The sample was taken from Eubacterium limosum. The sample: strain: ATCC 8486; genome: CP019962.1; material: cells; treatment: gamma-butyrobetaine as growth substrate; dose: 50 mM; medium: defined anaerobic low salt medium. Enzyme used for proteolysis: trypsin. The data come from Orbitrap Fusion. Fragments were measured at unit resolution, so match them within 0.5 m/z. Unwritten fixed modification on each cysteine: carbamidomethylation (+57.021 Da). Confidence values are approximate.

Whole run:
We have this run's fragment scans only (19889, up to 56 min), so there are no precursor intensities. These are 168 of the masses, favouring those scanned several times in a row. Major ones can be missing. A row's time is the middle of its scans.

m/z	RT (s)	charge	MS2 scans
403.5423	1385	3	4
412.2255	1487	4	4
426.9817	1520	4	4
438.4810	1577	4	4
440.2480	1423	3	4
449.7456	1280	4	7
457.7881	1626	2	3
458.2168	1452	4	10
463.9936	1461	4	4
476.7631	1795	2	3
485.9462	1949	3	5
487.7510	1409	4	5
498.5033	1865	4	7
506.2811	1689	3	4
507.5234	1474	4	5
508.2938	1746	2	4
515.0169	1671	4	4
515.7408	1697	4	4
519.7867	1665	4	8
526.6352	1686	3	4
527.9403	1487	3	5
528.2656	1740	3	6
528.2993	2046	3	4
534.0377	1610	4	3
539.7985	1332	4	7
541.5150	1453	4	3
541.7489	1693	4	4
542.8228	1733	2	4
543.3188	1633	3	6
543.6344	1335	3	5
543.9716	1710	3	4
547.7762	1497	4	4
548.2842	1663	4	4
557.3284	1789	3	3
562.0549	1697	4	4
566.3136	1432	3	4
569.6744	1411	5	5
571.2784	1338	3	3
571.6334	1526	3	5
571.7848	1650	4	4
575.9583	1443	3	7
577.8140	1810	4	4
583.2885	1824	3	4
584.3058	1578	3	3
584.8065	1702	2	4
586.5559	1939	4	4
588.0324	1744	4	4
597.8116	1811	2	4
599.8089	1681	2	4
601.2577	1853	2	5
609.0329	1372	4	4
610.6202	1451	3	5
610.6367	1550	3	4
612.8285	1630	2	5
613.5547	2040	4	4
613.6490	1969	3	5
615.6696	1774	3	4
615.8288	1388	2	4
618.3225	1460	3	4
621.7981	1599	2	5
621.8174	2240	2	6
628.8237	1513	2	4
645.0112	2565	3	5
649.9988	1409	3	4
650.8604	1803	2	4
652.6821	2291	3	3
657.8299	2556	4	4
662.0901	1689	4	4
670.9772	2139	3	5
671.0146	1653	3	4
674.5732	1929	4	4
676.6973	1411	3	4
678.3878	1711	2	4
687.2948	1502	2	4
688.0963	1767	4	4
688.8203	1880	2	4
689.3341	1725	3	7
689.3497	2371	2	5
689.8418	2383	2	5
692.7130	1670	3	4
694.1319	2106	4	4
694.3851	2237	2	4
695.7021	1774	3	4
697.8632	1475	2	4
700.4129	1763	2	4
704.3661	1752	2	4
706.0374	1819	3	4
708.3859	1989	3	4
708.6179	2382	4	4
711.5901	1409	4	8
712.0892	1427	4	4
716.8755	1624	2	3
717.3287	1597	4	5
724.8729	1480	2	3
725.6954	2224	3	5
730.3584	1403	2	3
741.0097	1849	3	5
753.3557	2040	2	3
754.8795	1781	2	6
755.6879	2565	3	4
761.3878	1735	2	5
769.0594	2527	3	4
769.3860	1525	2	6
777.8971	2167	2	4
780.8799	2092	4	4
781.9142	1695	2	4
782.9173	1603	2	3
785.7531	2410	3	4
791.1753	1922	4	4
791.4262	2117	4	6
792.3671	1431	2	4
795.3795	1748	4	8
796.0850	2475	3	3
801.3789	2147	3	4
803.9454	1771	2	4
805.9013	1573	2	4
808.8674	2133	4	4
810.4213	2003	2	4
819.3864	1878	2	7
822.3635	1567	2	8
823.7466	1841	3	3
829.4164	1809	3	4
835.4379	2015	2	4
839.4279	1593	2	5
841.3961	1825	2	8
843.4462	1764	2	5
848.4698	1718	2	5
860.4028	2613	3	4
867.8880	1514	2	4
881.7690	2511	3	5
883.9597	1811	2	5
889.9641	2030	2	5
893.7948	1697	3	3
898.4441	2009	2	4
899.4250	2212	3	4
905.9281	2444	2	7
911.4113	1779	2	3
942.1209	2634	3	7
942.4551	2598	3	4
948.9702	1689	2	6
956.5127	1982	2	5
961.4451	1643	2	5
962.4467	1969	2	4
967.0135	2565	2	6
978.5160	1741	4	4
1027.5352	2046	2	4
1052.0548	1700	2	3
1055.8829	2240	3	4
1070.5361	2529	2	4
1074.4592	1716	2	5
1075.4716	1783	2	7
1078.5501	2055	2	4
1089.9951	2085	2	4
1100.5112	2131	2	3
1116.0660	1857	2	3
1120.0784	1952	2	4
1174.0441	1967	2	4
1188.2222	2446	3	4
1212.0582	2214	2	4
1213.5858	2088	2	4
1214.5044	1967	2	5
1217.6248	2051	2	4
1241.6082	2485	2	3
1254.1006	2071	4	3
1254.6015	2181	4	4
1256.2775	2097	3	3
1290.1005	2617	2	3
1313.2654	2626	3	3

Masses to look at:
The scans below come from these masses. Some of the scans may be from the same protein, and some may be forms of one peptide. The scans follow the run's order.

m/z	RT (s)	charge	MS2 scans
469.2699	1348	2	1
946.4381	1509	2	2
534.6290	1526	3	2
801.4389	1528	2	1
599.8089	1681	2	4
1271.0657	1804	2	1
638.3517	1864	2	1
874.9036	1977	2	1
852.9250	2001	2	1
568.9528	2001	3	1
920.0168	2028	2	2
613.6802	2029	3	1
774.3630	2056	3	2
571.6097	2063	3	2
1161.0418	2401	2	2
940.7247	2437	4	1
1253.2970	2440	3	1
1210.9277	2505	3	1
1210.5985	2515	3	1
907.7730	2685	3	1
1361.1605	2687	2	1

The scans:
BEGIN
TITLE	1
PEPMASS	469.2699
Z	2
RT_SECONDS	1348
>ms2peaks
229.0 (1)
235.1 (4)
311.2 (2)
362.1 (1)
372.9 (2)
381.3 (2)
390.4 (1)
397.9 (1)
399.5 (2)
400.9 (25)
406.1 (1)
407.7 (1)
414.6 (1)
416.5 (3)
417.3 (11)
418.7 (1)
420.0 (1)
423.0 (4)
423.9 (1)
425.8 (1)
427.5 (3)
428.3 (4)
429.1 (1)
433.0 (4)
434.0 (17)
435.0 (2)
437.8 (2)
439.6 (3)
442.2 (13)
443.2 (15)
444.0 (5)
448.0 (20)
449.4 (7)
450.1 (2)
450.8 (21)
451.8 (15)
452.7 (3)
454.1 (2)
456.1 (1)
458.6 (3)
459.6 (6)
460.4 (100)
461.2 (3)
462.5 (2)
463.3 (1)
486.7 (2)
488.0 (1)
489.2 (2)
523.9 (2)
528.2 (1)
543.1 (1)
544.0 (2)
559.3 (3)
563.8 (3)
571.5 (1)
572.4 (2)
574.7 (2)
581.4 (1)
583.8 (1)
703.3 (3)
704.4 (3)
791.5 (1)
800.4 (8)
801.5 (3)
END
Matched peaks: 703.3: y7, 800.4: y8 +P, 400.9: y8^2, 235.1: b2 +HP, 460.4: prec-H2O^2, 801.5: y8 13C
Shortlist:
  HPMVVLGGK (very likely)
From: Molybdopterin oxidoreductase (B2M23_10135, A0AAC9W354)

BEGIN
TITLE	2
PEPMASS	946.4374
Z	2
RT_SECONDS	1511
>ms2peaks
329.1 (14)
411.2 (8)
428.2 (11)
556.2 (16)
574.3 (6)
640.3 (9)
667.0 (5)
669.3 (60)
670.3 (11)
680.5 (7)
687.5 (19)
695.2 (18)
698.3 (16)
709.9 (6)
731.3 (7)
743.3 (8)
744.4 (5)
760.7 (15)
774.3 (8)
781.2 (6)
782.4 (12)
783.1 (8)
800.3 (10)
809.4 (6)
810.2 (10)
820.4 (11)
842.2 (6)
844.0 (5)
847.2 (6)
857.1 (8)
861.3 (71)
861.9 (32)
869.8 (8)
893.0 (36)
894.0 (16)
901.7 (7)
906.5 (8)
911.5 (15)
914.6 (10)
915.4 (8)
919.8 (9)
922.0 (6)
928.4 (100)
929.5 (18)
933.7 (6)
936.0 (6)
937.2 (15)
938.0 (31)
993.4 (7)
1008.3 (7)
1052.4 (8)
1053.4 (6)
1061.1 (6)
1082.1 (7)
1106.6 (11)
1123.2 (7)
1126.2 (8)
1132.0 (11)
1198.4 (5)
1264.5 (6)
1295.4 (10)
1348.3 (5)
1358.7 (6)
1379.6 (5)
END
Matched peaks: 695.2: y6, 1052.4: y9 +NNE, 1123.2: y10 +A, 1295.4: y12 +TA, 861.3: y16^2, 698.3: b7, 1053.4: y9 13C
Shortlist:
  AVPTDITAANNEGVM[Oxidation]CGR (very likely)
From: Molybdopterin oxidoreductase (B2M23_10135, A0AAC9W354)

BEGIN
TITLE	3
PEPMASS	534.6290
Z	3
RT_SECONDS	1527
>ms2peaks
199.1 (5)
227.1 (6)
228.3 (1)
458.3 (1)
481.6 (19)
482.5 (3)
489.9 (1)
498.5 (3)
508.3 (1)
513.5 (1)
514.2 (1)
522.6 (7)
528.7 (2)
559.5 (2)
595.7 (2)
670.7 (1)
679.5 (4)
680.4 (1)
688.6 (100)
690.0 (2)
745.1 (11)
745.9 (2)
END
Matched peaks: 688.6: y13^2, 745.1: y14^2 +L, 227.1: b2 +IL, 679.5: y13-H2O^2, 199.1: a2, 528.7: prec-H2O^3
Shortlist:
  ILGEKPGSTCTGLIR (very likely)
From: Molybdopterin oxidoreductase (B2M23_10135, A0AAC9W354)

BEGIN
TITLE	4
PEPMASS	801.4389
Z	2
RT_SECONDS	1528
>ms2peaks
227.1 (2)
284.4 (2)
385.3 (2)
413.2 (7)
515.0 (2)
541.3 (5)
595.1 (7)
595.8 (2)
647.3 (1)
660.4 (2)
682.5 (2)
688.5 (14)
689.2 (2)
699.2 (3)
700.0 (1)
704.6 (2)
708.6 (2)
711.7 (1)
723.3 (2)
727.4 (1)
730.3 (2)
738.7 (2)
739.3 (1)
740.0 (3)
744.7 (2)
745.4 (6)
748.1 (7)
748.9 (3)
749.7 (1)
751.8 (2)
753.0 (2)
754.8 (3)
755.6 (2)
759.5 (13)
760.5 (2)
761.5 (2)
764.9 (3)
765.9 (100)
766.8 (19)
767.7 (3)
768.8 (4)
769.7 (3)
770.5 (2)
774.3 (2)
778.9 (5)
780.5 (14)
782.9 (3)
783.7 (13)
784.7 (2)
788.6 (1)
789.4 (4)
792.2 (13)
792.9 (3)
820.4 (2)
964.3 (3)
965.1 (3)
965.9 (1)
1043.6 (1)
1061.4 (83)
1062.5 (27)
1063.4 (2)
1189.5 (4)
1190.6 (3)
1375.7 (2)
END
Matched peaks: 820.4: y7, 1061.4: y10 +PGS, 1189.5: y11 +K, 1375.7: y13 +GE, 688.5: y13^2, 413.2: b4, 385.3: a4, 792.2: prec-H2O^2, 1062.5: y10 13C, 1190.6: y11 13C
Shortlist:
  ILGEKPGSTCTGLIR (near certain)
From: Molybdopterin oxidoreductase (B2M23_10135, A0AAC9W354)

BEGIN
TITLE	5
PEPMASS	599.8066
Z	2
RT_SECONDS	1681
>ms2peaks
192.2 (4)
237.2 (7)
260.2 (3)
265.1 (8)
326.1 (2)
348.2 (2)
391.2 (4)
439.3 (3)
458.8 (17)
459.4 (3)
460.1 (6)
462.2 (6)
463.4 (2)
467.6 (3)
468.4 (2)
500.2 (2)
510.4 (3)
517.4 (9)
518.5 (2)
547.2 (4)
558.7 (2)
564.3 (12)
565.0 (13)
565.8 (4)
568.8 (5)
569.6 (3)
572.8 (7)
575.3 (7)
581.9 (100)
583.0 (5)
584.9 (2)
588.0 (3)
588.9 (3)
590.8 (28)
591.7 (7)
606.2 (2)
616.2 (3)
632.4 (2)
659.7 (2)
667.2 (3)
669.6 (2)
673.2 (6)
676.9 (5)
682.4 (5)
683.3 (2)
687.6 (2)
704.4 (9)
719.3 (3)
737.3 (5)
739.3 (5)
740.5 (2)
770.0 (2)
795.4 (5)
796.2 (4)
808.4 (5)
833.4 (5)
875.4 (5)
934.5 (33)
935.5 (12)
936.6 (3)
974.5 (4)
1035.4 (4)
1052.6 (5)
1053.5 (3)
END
Matched peaks: 260.2: y2 +IK, 391.2: y3 +M, 462.2: y4 +A, 575.3: y5 +I, 704.4: y6 +E, 833.4: y7 +E, 934.5: y8 +T, 265.1: b2 +YT, 737.3: b6, 808.4: b7 +A, 1052.6: b9 +MI, 458.8: y8-H2O^2, 348.2: b3-H2O, 606.2: b5-H2O, 719.3: b6-H2O, 590.8: prec-H2O^2, 463.4: y4 13C, 935.5: y8 13C, 1053.5: b9 13C
Shortlist:
  YTTEEIAMIK (near certain)
From: Molybdopterin oxidoreductase (B2M23_10135, A0AAC9W354)

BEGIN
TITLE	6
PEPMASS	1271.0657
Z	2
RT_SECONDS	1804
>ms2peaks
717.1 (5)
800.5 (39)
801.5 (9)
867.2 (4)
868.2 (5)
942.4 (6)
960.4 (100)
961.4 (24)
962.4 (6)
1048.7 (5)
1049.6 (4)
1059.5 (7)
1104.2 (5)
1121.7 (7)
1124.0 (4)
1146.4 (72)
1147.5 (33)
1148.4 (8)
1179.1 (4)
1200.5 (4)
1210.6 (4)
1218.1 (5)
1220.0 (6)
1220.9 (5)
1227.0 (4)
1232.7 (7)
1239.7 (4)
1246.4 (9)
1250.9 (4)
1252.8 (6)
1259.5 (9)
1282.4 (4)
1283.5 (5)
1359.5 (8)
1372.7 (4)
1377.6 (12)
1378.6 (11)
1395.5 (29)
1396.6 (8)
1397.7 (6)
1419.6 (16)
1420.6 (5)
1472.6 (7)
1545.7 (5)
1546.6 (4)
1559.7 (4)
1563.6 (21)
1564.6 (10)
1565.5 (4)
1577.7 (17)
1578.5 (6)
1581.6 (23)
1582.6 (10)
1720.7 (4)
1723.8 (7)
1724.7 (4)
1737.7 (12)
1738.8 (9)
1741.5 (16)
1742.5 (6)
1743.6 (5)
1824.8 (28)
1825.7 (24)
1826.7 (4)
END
Matched peaks: 800.5: y8, 960.4: y9 +C, 1059.5: y10 +V, 1146.4: y11 +S, 1259.5: y12 +I, 1419.6: y13 +C, 1577.7: y15 +GT, 1737.7: y16 +C, 1824.8: y17 +S, 1179.1: y22^2, 717.1: b7, 1282.4: b12, 1395.5: b13 +I, 1581.6: b15 +SV, 1741.5: b16 +C, 942.4: y9-H2O, 1559.7: y15-H2O, 1720.7: y16-NH3, 1377.6: b13-H2O, 1563.6: b15-H2O, 801.5: y8 13C, 961.4: y9 13C, 1147.5: y11 13C, 1378.6: b13-H2O 13C, 1396.6: b13 13C, 1420.6: y13 13C, 1564.6: b15-H2O 13C, 1578.5: y15 13C, 1582.6: b15 13C, 1738.8: y16 13C, 1742.5: b16 13C, 1825.7: y17 13C
Shortlist:
  LADSGCISCGTCISVCPTGALGER (near certain)
From: Molybdopterin oxidoreductase (B2M23_10135, A0AAC9W354)

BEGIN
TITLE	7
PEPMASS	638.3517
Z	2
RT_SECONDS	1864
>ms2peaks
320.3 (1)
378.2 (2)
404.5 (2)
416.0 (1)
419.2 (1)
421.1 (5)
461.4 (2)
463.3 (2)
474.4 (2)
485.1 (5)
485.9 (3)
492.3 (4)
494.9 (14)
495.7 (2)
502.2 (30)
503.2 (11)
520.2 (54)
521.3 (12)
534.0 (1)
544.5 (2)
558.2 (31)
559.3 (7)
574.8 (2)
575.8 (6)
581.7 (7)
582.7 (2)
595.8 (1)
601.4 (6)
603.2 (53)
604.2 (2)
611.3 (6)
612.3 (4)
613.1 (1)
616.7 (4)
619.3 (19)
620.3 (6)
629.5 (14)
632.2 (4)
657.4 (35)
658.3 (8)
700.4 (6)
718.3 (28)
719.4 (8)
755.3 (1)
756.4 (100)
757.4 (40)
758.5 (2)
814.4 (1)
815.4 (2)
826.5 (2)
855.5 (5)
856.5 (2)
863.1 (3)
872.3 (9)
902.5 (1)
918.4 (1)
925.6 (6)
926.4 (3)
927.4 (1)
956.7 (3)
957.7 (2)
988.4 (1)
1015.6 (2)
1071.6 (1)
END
Matched peaks: 558.2: y6, 657.4: y7 +V, 756.4: y8 +V, 855.5: y9 +V, 956.7: y10 +T, 421.1: b4, 520.2: b5 +V, 619.3: b6 +V, 718.3: b7 +V, 502.2: b5-H2O, 700.4: b7-H2O, 492.3: a5, 629.5: prec-H2O^2, 503.2: b5-H2O 13C, 521.3: b5 13C, 559.3: y6 13C, 620.3: b6 13C, 658.3: y7 13C, 719.4: b7 13C, 757.4: y8 13C, 856.5: y9 13C, 957.7: y10 13C
Shortlist:
  GFDTVVVPSLGGK (near certain)
From: Molybdopterin oxidoreductase (B2M23_10135, A0AAC9W354)

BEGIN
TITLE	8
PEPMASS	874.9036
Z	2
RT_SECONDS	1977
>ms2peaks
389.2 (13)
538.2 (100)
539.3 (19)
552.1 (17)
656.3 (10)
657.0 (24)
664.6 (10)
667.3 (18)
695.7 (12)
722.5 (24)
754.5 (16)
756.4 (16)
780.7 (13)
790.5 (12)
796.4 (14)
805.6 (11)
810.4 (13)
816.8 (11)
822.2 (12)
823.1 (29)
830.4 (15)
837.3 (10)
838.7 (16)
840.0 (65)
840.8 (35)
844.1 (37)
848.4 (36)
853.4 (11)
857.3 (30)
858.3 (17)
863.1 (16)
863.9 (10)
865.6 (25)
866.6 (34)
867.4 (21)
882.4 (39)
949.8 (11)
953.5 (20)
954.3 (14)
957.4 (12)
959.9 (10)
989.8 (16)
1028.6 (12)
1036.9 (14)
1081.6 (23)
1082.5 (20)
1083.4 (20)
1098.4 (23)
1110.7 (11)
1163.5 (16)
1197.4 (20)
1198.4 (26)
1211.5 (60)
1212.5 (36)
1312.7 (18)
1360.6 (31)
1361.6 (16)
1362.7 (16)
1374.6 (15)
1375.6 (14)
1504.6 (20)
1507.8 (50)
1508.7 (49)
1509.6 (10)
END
Matched peaks: 538.2: y4, 722.5: y6 +AI, 882.4: y7 +C, 953.5: y8 +A, 1082.5: y9 +E, 1197.4: y10 +D, 1360.6: y11 +Y, 1507.8: y12 +F, 754.5: y12^2, 389.2: b3 +IQF, 552.1: b4 +Y, 667.3: b5 +D, 796.4: b6 +E, 867.4: b7 +A, 1098.4: b9 +CA, 1211.5: b10 +I, 1374.6: b11 +Y, 539.3: y4 13C, 954.3: y8 13C, 1212.5: b10 13C, 1361.6: y11 13C, 1375.6: b11 13C, 1508.7: y12 13C
Shortlist:
  IQFYDEACAIYEAR (near certain)
From: MerR family transcriptional regulator (B2M23_02035, A0AAC9QRN8)

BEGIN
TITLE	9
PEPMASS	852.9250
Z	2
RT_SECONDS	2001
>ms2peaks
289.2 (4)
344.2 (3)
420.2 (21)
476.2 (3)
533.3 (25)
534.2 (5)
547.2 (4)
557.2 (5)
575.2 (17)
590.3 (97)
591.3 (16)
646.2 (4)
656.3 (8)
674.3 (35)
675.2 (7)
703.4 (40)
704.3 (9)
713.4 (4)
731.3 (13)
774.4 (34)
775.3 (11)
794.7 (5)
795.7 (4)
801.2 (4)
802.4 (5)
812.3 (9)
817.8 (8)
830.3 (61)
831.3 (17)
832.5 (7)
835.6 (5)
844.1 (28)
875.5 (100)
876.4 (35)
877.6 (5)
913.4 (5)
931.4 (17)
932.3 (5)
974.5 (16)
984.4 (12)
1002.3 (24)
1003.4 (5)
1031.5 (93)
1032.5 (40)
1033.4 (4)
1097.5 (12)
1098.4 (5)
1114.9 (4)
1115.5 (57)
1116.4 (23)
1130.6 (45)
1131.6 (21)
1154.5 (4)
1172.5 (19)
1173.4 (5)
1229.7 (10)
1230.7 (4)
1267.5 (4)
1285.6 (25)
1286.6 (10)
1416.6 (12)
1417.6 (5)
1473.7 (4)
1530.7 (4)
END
Matched peaks: 289.2: y2 +NR, 420.2: y3 +M, 533.3: y4 +L, 590.3: y5 +G, 703.4: y6 +L, 774.4: y7 +A, 875.5: y8 +T, 974.5: y9 +V, 1031.5: y10 +G, 1130.6: y11 +V, 1229.7: y12 +V, 1473.7: y14 +DE, 817.8: y15^2 +C, 476.2: b4, 575.2: b5 +V, 674.3: b6 +V, 731.3: b7 +G, 830.3: b8 +V, 931.4: b9 +T, 1002.3: b10 +A, 1115.5: b11 +L, 1172.5: b12 +G, 1285.6: b13 +L, 1416.6: b14 +M, 1530.7: b15 +N, 557.2: b5-H2O, 656.3: b6-H2O, 713.4: b7-H2O, 812.3: b8-H2O, 913.4: b9-H2O, 984.4: b10-H2O, 1097.5: b11-H2O, 1154.5: b12-H2O, 1267.5: b13-H2O, 547.2: a5, 646.2: a6, 802.4: a8, 844.1: prec-H2O^2, 534.2: y4 13C, 591.3: y5 13C, 675.2: b6 13C, 704.3: y6 13C, 775.3: y7 13C, 831.3: b8 13C, 876.4: y8 13C, 932.3: b9 13C, 1003.4: b10 13C, 1032.5: y10 13C, 1098.4: b11-H2O 13C, 1116.4: b11 13C, 1131.6: y11 13C, 1173.4: b12 13C, 1230.7: y12 13C, 1286.6: b13 13C, 1417.6: b14 13C
Shortlist:
  ACDEVVGVTALGLMNR (near certain)
From: Molybdopterin oxidoreductase (B2M23_10135, A0AAC9W354)

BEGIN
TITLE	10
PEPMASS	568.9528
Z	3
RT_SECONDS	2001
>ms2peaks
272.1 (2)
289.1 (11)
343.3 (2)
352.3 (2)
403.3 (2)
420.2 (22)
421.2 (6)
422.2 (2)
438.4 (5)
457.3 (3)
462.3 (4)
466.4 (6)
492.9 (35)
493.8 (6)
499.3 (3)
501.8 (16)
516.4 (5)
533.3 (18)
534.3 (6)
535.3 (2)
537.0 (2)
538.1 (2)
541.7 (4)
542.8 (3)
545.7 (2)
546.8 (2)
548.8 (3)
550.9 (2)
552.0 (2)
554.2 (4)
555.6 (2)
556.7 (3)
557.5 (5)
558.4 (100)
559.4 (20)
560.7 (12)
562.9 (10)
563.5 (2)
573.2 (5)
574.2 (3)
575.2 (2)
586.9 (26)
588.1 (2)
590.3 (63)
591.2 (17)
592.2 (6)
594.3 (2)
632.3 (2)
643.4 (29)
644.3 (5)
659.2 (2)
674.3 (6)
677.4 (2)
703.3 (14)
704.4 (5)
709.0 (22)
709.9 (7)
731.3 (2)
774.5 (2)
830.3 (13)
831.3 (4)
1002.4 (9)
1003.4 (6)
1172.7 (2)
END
Same neutral mass as scan 9, at another charge and at about the same time. Recurring here: scan 9's b8, b10, y2, y3, y4, y5, y6 and y7.
Matched peaks: 289.1: y2 +NR, 420.2: y3 +M, 533.3: y4 +L, 590.3: y5 +G, 703.3: y6 +L, 352.3: y6^2, 774.5: y7 +A, 438.4: y8^2 +T, 516.4: y10^2 +GV, 674.3: b6, 731.3: b7 +G, 830.3: b8 +V, 466.4: b9^2 +T, 1002.4: b10 +A, 501.8: b10^2, 558.4: b11^2 +L, 586.9: b12^2 +G, 643.4: b13^2 +L, 709.0: b14^2 +M, 272.1: y2-NH3, 573.2: y5-NH3, 492.9: b10-H2O^2, 562.9: prec-H2O^3, 421.2: y3 13C, 534.3: y4 13C, 591.2: y5 13C, 704.4: y6 13C, 831.3: b8 13C, 1003.4: b10 13C
Shortlist:
  ACDEVVGVTALGLMNR (near certain)
From: Molybdopterin oxidoreductase (B2M23_10135, A0AAC9W354)

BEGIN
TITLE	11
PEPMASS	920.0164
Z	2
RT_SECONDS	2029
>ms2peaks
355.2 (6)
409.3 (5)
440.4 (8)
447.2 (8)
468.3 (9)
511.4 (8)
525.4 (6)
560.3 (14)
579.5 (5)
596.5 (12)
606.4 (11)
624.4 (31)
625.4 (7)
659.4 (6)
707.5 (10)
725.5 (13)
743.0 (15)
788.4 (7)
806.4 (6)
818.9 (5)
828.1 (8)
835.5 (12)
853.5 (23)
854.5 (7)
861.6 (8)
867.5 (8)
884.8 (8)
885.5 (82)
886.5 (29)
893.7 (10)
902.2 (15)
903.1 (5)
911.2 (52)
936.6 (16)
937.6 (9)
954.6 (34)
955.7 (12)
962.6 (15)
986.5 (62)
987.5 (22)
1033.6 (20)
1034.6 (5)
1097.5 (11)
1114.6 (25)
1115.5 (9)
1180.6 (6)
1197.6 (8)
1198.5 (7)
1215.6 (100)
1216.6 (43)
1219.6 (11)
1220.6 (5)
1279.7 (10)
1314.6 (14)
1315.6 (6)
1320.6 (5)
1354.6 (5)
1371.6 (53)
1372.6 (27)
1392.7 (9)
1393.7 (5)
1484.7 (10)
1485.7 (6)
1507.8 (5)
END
Matched peaks: 447.2: y4, 560.3: y5 +L, 659.4: y6 +V, 788.4: y7 +E, 885.5: y8 +P, 986.5: y9 +T, 1114.6: y10 +Q, 1215.6: y11 +T, 1314.6: y12 +V, 1371.6: y13 +G, 1484.7: y14 +L, 743.0: y14^2, 828.1: y16^2 +GL, 355.2: b4, 468.3: b5 +L, 525.4: b6 +G, 624.4: b7 +V, 725.5: b8 +T, 853.5: b9 +Q, 954.6: b10 +T, 1180.6: b12 +PE, 1279.7: b13 +V, 1392.7: b14 +L, 1507.8: b15 +D, 867.5: y8-H2O, 1097.5: y10-NH3, 1197.6: y11-H2O, 606.4: b7-H2O, 707.5: b8-H2O, 835.5: b9-H2O, 936.6: b10-H2O, 1033.6: b11-H2O, 440.4: a5, 596.5: a7, 911.2: prec-H2O^2, 625.4: b7 13C, 854.5: b9 13C, 886.5: y8 13C, 955.7: b10 13C, 987.5: y9 13C, 1115.5: y10 13C, 1216.6: y11 13C, 1315.6: y12 13C, 1372.6: y13 13C, 1393.7: b14 13C, 1485.7: y14 13C
Shortlist:
  ALGLLGVTQTPEVLDNAK (near certain)
From: Molybdopterin oxidoreductase (B2M23_10135, A0AAC9W354)

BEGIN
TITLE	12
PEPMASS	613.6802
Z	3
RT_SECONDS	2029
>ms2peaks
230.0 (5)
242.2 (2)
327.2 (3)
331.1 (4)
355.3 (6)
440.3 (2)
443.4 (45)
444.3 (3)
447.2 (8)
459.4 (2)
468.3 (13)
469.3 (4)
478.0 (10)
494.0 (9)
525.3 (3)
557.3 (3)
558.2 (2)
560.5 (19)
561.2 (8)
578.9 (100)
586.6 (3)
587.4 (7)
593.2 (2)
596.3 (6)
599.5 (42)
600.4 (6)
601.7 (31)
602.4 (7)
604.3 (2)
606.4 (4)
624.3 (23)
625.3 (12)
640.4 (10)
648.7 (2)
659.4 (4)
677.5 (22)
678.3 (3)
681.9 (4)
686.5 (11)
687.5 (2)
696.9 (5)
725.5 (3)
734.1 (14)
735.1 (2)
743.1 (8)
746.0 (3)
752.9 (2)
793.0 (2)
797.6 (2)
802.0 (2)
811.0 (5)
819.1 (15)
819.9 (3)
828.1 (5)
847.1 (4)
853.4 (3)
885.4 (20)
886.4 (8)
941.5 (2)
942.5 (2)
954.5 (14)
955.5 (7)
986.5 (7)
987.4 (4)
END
The same neutral mass as scan 11, in a different charge state and at about the same time. The peaks in common include scan 11's b8, b9, b10, y4, y6, y8, y9 and y16^2.
Matched peaks: 447.2: y4, 659.4: y6 +VL, 885.4: y8 +PE, 443.4: y8^2, 986.5: y9 +T, 494.0: y9^2, 686.5: y13^2, 828.1: y16^2 +GLL, 242.2: b3 +ALG, 355.3: b4 +L, 468.3: b5 +L, 525.3: b6 +G, 624.3: b7 +V, 725.5: b8 +T, 853.4: b9 +Q, 954.5: b10 +T, 478.0: b10^2, 640.4: b13^2 +PEV, 696.9: b14^2 +L, 599.5: y11-H2O^2, 677.5: y13-H2O^2, 734.1: y14-H2O^2, 819.1: y16-H2O^2, 606.4: b7-H2O, 469.3: b5 13C, 625.3: b7 13C, 886.4: y8 13C, 955.5: b10 13C, 987.4: y9 13C
Shortlist:
  ALGLLGVTQTPEVLDNAK (near certain)
From: Molybdopterin oxidoreductase (B2M23_10135, A0AAC9W354)

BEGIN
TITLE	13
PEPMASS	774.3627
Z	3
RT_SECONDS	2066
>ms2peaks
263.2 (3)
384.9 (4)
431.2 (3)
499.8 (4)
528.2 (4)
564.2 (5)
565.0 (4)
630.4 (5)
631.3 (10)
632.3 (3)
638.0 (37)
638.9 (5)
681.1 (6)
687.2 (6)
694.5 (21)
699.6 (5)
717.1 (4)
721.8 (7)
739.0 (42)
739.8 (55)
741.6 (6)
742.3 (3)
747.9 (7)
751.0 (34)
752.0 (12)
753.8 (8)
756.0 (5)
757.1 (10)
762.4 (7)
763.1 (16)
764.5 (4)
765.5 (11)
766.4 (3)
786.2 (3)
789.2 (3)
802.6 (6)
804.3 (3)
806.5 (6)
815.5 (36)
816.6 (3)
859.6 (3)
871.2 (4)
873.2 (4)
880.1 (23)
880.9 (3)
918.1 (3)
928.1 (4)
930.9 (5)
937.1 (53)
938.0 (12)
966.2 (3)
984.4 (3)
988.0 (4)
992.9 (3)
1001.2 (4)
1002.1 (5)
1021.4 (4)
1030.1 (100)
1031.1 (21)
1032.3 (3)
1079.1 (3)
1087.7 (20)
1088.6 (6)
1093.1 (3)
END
Matched peaks: 631.3: y5, 638.0: y10^2, 694.5: y11^2 +I, 751.0: y12^2 +L, 815.5: y13^2 +E, 880.1: y14^2 +E, 937.1: y15^2 +N, 1030.1: y17^2 +GE, 1087.7: y18^2 +D, 263.2: b2 +FD, 431.2: b4-H2O, 804.3: b7-NH3, 632.3: y5 13C
Shortlist:
  FDGENEELIFEDDHPFIVR (near certain)
From: Molybdopterin oxidoreductase (B2M23_10135, A0AAC9W354)

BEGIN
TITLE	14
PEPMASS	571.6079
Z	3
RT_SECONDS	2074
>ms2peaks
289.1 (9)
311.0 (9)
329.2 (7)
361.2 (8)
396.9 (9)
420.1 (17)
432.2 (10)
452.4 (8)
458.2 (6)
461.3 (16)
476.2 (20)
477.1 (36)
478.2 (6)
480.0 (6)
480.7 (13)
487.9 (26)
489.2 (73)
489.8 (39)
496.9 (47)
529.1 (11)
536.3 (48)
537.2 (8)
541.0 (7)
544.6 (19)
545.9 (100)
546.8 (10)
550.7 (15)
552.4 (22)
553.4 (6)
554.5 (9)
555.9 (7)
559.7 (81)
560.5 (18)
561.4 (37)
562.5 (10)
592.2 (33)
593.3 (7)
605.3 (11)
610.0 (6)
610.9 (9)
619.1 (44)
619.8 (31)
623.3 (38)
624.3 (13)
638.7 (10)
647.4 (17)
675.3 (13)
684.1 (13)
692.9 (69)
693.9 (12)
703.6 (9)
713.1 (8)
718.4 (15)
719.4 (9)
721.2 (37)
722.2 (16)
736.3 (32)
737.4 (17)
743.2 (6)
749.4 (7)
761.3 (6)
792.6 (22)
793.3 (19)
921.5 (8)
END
Matched peaks: 289.1: y2 +NR, 420.1: y3 +M, 477.1: y4 +G, 592.2: y5 +D, 721.2: y6 +E, 361.2: y6^2, 432.2: y8^2 +AA, 489.2: y9^2 +N, 545.9: y10^2 +I, 692.9: y12^2 +FF, 749.4: y13^2 +I, 329.2: b4, 476.2: b5 +F, 623.3: b6 +F, 736.3: b7 +I, 921.5: b9 +NA, 461.3: b9^2, 496.9: b10^2 +A, 561.4: b11^2 +E, 647.4: b13^2 +DG, 713.1: b14^2 +M, 458.2: b5-H2O, 605.3: b6-H2O, 718.4: b7-H2O, 452.4: b9-H2O^2, 487.9: b10-H2O^2, 552.4: b11-H2O^2, 619.1: b12^2 or y11^2, 478.2: y4 13C, 593.3: y5 13C, 624.3: b6 13C, 719.4: b7-H2O 13C, 722.2: y6 13C, 737.4: b7 13C
Shortlist:
  GASIFFINAAEDGMNR (near certain)
From: Molybdopterin oxidoreductase (B2M23_10135, A0AAC9W354)

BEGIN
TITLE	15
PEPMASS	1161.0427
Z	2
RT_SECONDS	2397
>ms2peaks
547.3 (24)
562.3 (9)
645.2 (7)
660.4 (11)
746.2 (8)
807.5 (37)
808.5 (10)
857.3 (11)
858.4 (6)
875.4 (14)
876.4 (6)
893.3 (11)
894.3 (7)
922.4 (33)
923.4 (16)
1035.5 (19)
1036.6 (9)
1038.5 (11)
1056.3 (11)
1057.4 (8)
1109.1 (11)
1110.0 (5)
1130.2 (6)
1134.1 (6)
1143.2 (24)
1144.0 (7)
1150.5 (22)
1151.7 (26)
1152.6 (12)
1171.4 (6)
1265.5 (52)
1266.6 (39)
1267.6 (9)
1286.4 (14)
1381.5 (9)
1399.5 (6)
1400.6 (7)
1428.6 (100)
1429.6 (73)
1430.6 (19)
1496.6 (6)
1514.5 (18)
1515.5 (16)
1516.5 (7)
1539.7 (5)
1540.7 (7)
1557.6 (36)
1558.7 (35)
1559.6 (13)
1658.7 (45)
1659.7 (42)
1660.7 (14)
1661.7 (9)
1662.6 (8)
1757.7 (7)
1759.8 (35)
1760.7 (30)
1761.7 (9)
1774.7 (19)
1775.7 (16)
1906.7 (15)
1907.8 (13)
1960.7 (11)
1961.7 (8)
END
Matched peaks: 547.3: y5, 660.4: y6 +L, 807.5: y7 +F, 922.4: y8 +D, 1035.5: y9 +L, 1150.5: y10 +D, 1265.5: y11 +D, 1428.6: y12 +Y, 1557.6: y13 +E, 1658.7: y14 +T, 1759.8: y15 +T, 1906.7: y16 +F, 562.3: b5, 893.3: b8 +TTE, 1056.3: b9 +Y, 1171.4: b10 +D, 1286.4: b11 +D, 1399.5: b12 +L, 1514.5: b13 +D, 1774.7: b15 +FL, 1960.7: b17 +GE, 1539.7: y13-H2O, 1540.7: y13-NH3, 645.2: b6-H2O, 746.2: b7-H2O, 875.4: b8-H2O, 1038.5: b9-H2O, 1381.5: b12-H2O, 1496.6: b13-H2O, 1757.7: b15-NH3, 808.5: y7 13C, 876.4: b8-H2O 13C, 894.3: b8 13C, 923.4: y8 13C, 1036.6: y9 13C, 1057.4: b9 13C, 1266.6: y11 13C, 1429.6: y12 13C, 1515.5: b13 13C, 1558.7: y13 13C, 1659.7: y14 13C, 1760.7: y15 13C, 1775.7: b15 13C, 1907.8: y16 13C, 1961.7: b17 13C
Shortlist:
  IGDEFTTEYDDLDFLGEITK (near certain)
From: Molybdopterin oxidoreductase (B2M23_10135, A0AAC9W354)

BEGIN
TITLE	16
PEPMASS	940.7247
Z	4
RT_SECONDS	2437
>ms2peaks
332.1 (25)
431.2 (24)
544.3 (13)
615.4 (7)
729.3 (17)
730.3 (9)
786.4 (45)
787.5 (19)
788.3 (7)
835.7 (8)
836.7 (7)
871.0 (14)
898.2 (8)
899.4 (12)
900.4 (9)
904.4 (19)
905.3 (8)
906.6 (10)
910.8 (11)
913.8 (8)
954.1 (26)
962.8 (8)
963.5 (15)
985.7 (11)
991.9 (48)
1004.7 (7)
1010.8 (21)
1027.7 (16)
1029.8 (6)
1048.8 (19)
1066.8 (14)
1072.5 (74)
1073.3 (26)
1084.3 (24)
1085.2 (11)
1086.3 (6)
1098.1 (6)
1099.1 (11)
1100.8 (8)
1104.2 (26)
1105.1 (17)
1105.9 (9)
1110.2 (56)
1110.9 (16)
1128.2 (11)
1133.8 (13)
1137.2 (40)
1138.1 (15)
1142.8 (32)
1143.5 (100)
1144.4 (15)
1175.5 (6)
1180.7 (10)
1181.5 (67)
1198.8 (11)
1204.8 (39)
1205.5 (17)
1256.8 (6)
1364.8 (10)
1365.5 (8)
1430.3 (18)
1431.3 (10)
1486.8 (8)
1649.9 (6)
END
Matched peaks: 332.1: y3 +NAK, 431.2: y4 +V, 544.3: y5 +L, 615.4: y6 +A, 729.3: y7 +N, 786.4: y8 +G, 899.4: y9 +I, 835.7: b16^2, 871.0: b17^2 +A, 906.6: b18^2 +A, 962.8: b19^2 +L, 1027.7: b20^2 +E, 1084.3: b21^2 +I, 1256.8: b24^2 +SEE, 1364.8: b26^2 +SE, 1430.3: b27^2 +M, 1486.8: b28^2 +I, 991.9: b28^3, 1010.8: b29^3 +G, 1048.8: b30^3 +N, 1072.5: b31^3 +A, 1110.2: b32^3 +L, 1142.8: b33^3 +V, 1204.8: b35^3 +NA, 954.1: b19-H2O^2 or b27^3, 730.3: y7 13C, 787.5: y8 13C, 900.4: y9 13C
Shortlist:
  KAADTPDGLEDLKDSLAALEISEESEMIGNALVNAK as its M+2 isotope (near certain)
From: Molybdopterin oxidoreductase (B2M23_10135, A0AAC9W354)

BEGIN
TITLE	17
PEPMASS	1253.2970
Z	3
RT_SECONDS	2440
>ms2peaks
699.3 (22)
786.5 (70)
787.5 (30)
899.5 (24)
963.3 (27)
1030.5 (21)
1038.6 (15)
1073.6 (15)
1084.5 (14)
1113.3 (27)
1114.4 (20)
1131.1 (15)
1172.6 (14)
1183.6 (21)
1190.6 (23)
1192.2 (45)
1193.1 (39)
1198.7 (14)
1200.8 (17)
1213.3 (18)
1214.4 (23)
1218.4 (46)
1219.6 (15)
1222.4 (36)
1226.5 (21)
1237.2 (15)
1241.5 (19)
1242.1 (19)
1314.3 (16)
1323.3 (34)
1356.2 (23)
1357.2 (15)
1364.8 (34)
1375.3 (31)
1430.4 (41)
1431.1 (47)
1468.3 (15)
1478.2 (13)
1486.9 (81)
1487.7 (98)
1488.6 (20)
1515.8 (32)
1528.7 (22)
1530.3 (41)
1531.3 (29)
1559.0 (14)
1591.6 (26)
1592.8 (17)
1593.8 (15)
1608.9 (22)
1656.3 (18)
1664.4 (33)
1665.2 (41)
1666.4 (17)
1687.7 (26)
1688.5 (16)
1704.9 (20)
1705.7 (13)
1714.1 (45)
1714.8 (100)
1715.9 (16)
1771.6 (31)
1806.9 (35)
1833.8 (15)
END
Matched peaks: 786.5: y8, 899.5: y9 +I, 1030.5: y10 +M, 1375.3: y13 +ESE, 1591.6: y15 +SE, 1833.8: y17 +EI, 1323.3: y25^2, 1530.3: y29^2, 699.3: b7, 1113.3: b11, 1226.5: b12 +L, 963.3: b19^2, 1084.5: b21^2 +EI, 1192.2: b23^2 +SE, 1364.8: b26^2 +ESE, 1430.4: b27^2 +M, 1486.9: b28^2 +I, 1664.4: b32^2, 1714.1: b33^2 +V, 1687.7: y16-NH3, 1704.9: b33-H2O^2 or y16, 787.5: y8 13C, 1114.4: b11 13C, 1592.8: y15 13C
Shortlist:
  KAADTPDGLEDLKDSLAALEISEESEMIGNALVNAK (very likely)
From: Molybdopterin oxidoreductase (B2M23_10135, A0AAC9W354)

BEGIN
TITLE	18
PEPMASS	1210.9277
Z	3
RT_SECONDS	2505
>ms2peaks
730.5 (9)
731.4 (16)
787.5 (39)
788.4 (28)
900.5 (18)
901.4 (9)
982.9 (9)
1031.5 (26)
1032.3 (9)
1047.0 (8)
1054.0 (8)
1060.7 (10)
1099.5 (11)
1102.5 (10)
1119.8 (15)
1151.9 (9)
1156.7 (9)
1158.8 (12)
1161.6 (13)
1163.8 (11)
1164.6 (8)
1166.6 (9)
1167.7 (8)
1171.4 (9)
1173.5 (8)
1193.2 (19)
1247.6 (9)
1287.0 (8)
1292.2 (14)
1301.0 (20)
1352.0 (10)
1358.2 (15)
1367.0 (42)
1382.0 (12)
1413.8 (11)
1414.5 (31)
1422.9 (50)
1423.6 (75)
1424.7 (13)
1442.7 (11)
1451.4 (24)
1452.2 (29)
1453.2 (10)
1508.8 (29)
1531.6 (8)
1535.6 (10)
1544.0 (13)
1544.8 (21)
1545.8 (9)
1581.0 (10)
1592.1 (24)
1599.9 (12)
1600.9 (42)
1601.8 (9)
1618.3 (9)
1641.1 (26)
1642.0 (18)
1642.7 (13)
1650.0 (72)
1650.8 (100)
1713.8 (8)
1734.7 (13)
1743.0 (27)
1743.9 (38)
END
Compared with scan 17, the neutral mass is about 127.11 Da lighter. Shifted by that mass, divided by the ion's charge: scan 17's b26^2 to 1301.0 (b25^2 here), b28^2 to 1422.9 (b27^2 here), b32^2 to 1600.9 (b31^2 here).
Matched peaks: 730.5: y7, 787.5: y8 +G, 900.5: y9 +I, 1031.5: y10 +M, 1247.6: y12 +SE, 1102.5: y21^2, 1163.8: y33^3, 1301.0: b25^2, 1422.9: b27^2 +MI, 1451.4: b28^2 +G, 1508.8: b29^2 +N[Deamidated], 1600.9: b31^2 +AL, 1650.0: b32^2 +V, 1743.0: b34^2 +NA, 1413.8: b27-H2O^2, 901.4: y9 13C, 1032.3: y10 13C
Shortlist:
  AADTPDGLEDLKDSLAALEISEESEMIGN[Deamidated]ALVNAK (likely)
  AADTPDGLEDLKDSLAALEISEESEMIGNALVN[Deamidated]AK (long shot)
The doubt is over which residue is modified.
From: Molybdopterin oxidoreductase (B2M23_10135, A0AAC9W354)

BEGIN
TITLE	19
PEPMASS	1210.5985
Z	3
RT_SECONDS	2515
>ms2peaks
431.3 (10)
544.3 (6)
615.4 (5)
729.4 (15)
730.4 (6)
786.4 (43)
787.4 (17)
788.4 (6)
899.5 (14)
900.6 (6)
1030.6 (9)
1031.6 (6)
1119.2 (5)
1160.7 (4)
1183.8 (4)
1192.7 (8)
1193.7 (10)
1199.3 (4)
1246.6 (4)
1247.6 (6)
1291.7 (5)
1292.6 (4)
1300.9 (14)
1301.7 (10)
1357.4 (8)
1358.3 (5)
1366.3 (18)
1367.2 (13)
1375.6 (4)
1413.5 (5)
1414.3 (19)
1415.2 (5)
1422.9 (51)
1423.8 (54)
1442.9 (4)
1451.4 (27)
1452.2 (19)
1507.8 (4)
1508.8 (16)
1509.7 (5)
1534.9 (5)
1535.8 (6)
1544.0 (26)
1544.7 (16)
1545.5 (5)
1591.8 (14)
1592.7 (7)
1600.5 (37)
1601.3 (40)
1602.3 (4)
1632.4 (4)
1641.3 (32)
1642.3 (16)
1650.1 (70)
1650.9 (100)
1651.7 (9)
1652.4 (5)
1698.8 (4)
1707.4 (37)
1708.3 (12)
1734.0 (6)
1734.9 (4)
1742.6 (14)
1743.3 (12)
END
Against scan 17, this peptide measures about 128.10 Da lighter. Recurring here: scan 17's y8, y9, y10, y13 and y15. Moved by the same mass, divided by the ion's charge: that scan's b26^2 to 1300.9 (b25^2 here), b27^2 to 1366.3 (b26^2 here), b28^2 to 1422.9 (b27^2 here), b32^2 to 1600.5 (b31^2 here), b33^2 to 1650.1 (b32^2 here).
Matched peaks: 431.3: y4, 544.3: y5 +L, 615.4: y6 +A, 729.4: y7 +N, 786.4: y8 +G, 899.5: y9 +I, 1030.6: y10 +M, 1246.6: y12 +SE, 1375.6: y13 +E, 1591.8: y15 +SE, 1192.7: b23^2, 1300.9: b25^2 +SE, 1366.3: b26^2 +M, 1422.9: b27^2 +I, 1451.4: b28^2 +G, 1544.0: b30^2 +NA, 1600.5: b31^2 +L, 1650.1: b32^2 +V, 1742.6: b34^2 +NA, 1193.7: y23-H2O^2, 1183.8: b23-H2O^2, 1291.7: b25-H2O^2, 1357.4: b26-H2O^2, 1534.9: b30-H2O^2, 730.4: y7 13C, 787.4: y8 13C, 900.6: y9 13C, 1031.6: y10 13C, 1592.7: y15 13C
Shortlist:
  AADTPDGLEDLKDSLAALEISEESEMIGNALVNAK (very likely)
From: Molybdopterin oxidoreductase (B2M23_10135, A0AAC9W354)

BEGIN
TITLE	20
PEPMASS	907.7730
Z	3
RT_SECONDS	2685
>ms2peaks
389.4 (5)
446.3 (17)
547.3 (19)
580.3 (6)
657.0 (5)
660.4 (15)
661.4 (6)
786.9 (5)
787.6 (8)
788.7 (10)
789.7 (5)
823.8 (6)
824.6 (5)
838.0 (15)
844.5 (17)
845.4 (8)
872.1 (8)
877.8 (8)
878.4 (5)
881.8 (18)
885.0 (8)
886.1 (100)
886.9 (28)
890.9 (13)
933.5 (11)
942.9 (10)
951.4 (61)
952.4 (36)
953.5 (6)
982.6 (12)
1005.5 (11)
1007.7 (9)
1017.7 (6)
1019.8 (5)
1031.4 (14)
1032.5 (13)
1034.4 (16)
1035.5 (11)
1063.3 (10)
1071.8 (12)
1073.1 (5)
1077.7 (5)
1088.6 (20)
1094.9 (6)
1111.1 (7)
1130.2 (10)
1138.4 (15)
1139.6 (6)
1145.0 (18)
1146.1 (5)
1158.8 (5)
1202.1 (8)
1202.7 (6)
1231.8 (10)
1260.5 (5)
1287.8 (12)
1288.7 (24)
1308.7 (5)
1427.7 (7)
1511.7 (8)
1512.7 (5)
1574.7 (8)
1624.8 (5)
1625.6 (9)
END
Matched peaks: 389.4: y3 +EIK, 446.3: y4 +G, 547.3: y5 +T, 660.4: y6 +I, 1034.4: y9 +MNE, 886.1: y15^2, 942.9: y16^2 +I, 1071.8: y18^2 +EE, 1145.0: y19^2 +F, 580.3: b5, 951.4: b8 +EEI, 657.0: b11^2 +PYT, 1427.7: b12 +D, 1574.7: b13 +F, 844.5: b14^2 +L, 1031.4: b17^2 +MNE, 1138.4: b19^2 +IT, 1231.8: b21^2 +GE, 933.5: b8-H2O or y16-H2O^2, 661.4: y6 13C, 952.4: b8 13C, 1035.5: y9 13C
Shortlist:
  DGFLFEEIPYTDFLMNEITGEIK (near certain)
From: Molybdopterin oxidoreductase (B2M23_10135, A0AAC9W354)

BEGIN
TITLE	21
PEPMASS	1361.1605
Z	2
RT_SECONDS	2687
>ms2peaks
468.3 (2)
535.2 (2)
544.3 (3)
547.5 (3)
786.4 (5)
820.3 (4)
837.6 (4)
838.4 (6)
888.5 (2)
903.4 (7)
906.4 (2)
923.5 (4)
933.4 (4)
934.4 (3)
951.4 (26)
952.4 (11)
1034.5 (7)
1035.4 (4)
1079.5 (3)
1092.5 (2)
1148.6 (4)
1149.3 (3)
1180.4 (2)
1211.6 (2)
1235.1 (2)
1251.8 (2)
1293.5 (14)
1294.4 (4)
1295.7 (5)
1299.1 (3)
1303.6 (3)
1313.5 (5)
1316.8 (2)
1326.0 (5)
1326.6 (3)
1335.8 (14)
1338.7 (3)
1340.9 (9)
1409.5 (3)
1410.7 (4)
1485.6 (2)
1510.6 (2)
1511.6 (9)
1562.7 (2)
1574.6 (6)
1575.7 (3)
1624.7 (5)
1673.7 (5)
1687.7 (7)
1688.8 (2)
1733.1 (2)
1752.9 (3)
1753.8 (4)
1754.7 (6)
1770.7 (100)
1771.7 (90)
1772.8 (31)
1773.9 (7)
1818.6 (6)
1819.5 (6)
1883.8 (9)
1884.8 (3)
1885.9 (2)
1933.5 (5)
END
Same neutral mass as scan 20, at another charge and at about the same time. The peaks in common include scan 20's b8, b13 and y9.
Matched peaks: 903.4: y8, 1034.5: y9 +M, 1510.6: y13, 1673.7: y14 +Y, 1770.7: y15 +P, 1883.8: y16 +I, 1303.6: y22^2, 838.4: b7, 951.4: b8 +I, 1211.6: b10 +PY, 1574.6: b13 +TDF, 1687.7: b14 +L, 1752.9: y15-H2O, 1753.8: y15-NH3, 820.3: b7-H2O, 923.5: a8, 952.4: b8 13C, 1035.4: y9 13C, 1575.7: b13 13C, 1688.8: b14 13C, 1771.7: y15 13C, 1884.8: y16 13C
Shortlist:
  DGFLFEEIPYTDFLMNEITGEIK (near certain)
From: Molybdopterin oxidoreductase (B2M23_10135, A0AAC9W354)

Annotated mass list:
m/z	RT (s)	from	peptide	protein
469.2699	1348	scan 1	HPMVVLGGK	Molybdopterin oxidoreductase (A0AAC9W354)
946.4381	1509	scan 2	AVPTDITAANNEGVM[Oxidation]CGR	Molybdopterin oxidoreductase (A0AAC9W354)
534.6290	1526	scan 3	ILGEKPGSTCTGLIR	Molybdopterin oxidoreductase (A0AAC9W354)
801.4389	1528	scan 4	ILGEKPGSTCTGLIR	Molybdopterin oxidoreductase (A0AAC9W354)
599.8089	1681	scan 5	YTTEEIAMIK	Molybdopterin oxidoreductase (A0AAC9W354)
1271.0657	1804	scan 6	LADSGCISCGTCISVCPTGALGER	Molybdopterin oxidoreductase (A0AAC9W354)
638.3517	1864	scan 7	GFDTVVVPSLGGK	Molybdopterin oxidoreductase (A0AAC9W354)
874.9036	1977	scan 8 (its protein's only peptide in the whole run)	IQFYDEACAIYEAR	MerR family transcriptional regulator (A0AAC9QRN8) (rests on one peptide)
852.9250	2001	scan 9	ACDEVVGVTALGLMNR	Molybdopterin oxidoreductase (A0AAC9W354)
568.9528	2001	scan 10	ACDEVVGVTALGLMNR	Molybdopterin oxidoreductase (A0AAC9W354)
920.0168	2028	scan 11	ALGLLGVTQTPEVLDNAK	Molybdopterin oxidoreductase (A0AAC9W354)
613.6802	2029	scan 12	ALGLLGVTQTPEVLDNAK	Molybdopterin oxidoreductase (A0AAC9W354)
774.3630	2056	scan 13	FDGENEELIFEDDHPFIVR	Molybdopterin oxidoreductase (A0AAC9W354)
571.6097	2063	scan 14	GASIFFINAAEDGMNR	Molybdopterin oxidoreductase (A0AAC9W354)
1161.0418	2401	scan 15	IGDEFTTEYDDLDFLGEITK	Molybdopterin oxidoreductase (A0AAC9W354)
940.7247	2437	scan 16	KAADTPDGLEDLKDSLAALEISEESEMIGNALVNAK as its M+2 isotope	Molybdopterin oxidoreductase (A0AAC9W354)
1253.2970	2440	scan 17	KAADTPDGLEDLKDSLAALEISEESEMIGNALVNAK	Molybdopterin oxidoreductase (A0AAC9W354)
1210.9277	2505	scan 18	AADTPDGLEDLKDSLAALEISEESEMIGN[Deamidated]ALVNAK (site uncertain)	Molybdopterin oxidoreductase (A0AAC9W354)
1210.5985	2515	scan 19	AADTPDGLEDLKDSLAALEISEESEMIGNALVNAK	Molybdopterin oxidoreductase (A0AAC9W354)
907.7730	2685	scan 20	DGFLFEEIPYTDFLMNEITGEIK	Molybdopterin oxidoreductase (A0AAC9W354)
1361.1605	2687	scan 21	DGFLFEEIPYTDFLMNEITGEIK	Molybdopterin oxidoreductase (A0AAC9W354)

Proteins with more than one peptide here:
- Scans 1, 2, 3, 4, 5, 6, 7, 9, 10, 11, 12, 13, 14, 15, 16, 17, 18, 19, 20 and 21: 14 peptides of Molybdopterin oxidoreductase (B2M23_10135, A0AAC9W354). These scans cover residues 592-610, 624-676, 715-732, 794-803, 869-904, 911-955, 993-1010, 1091-1105 and 1141-1163 of its 1168 residues.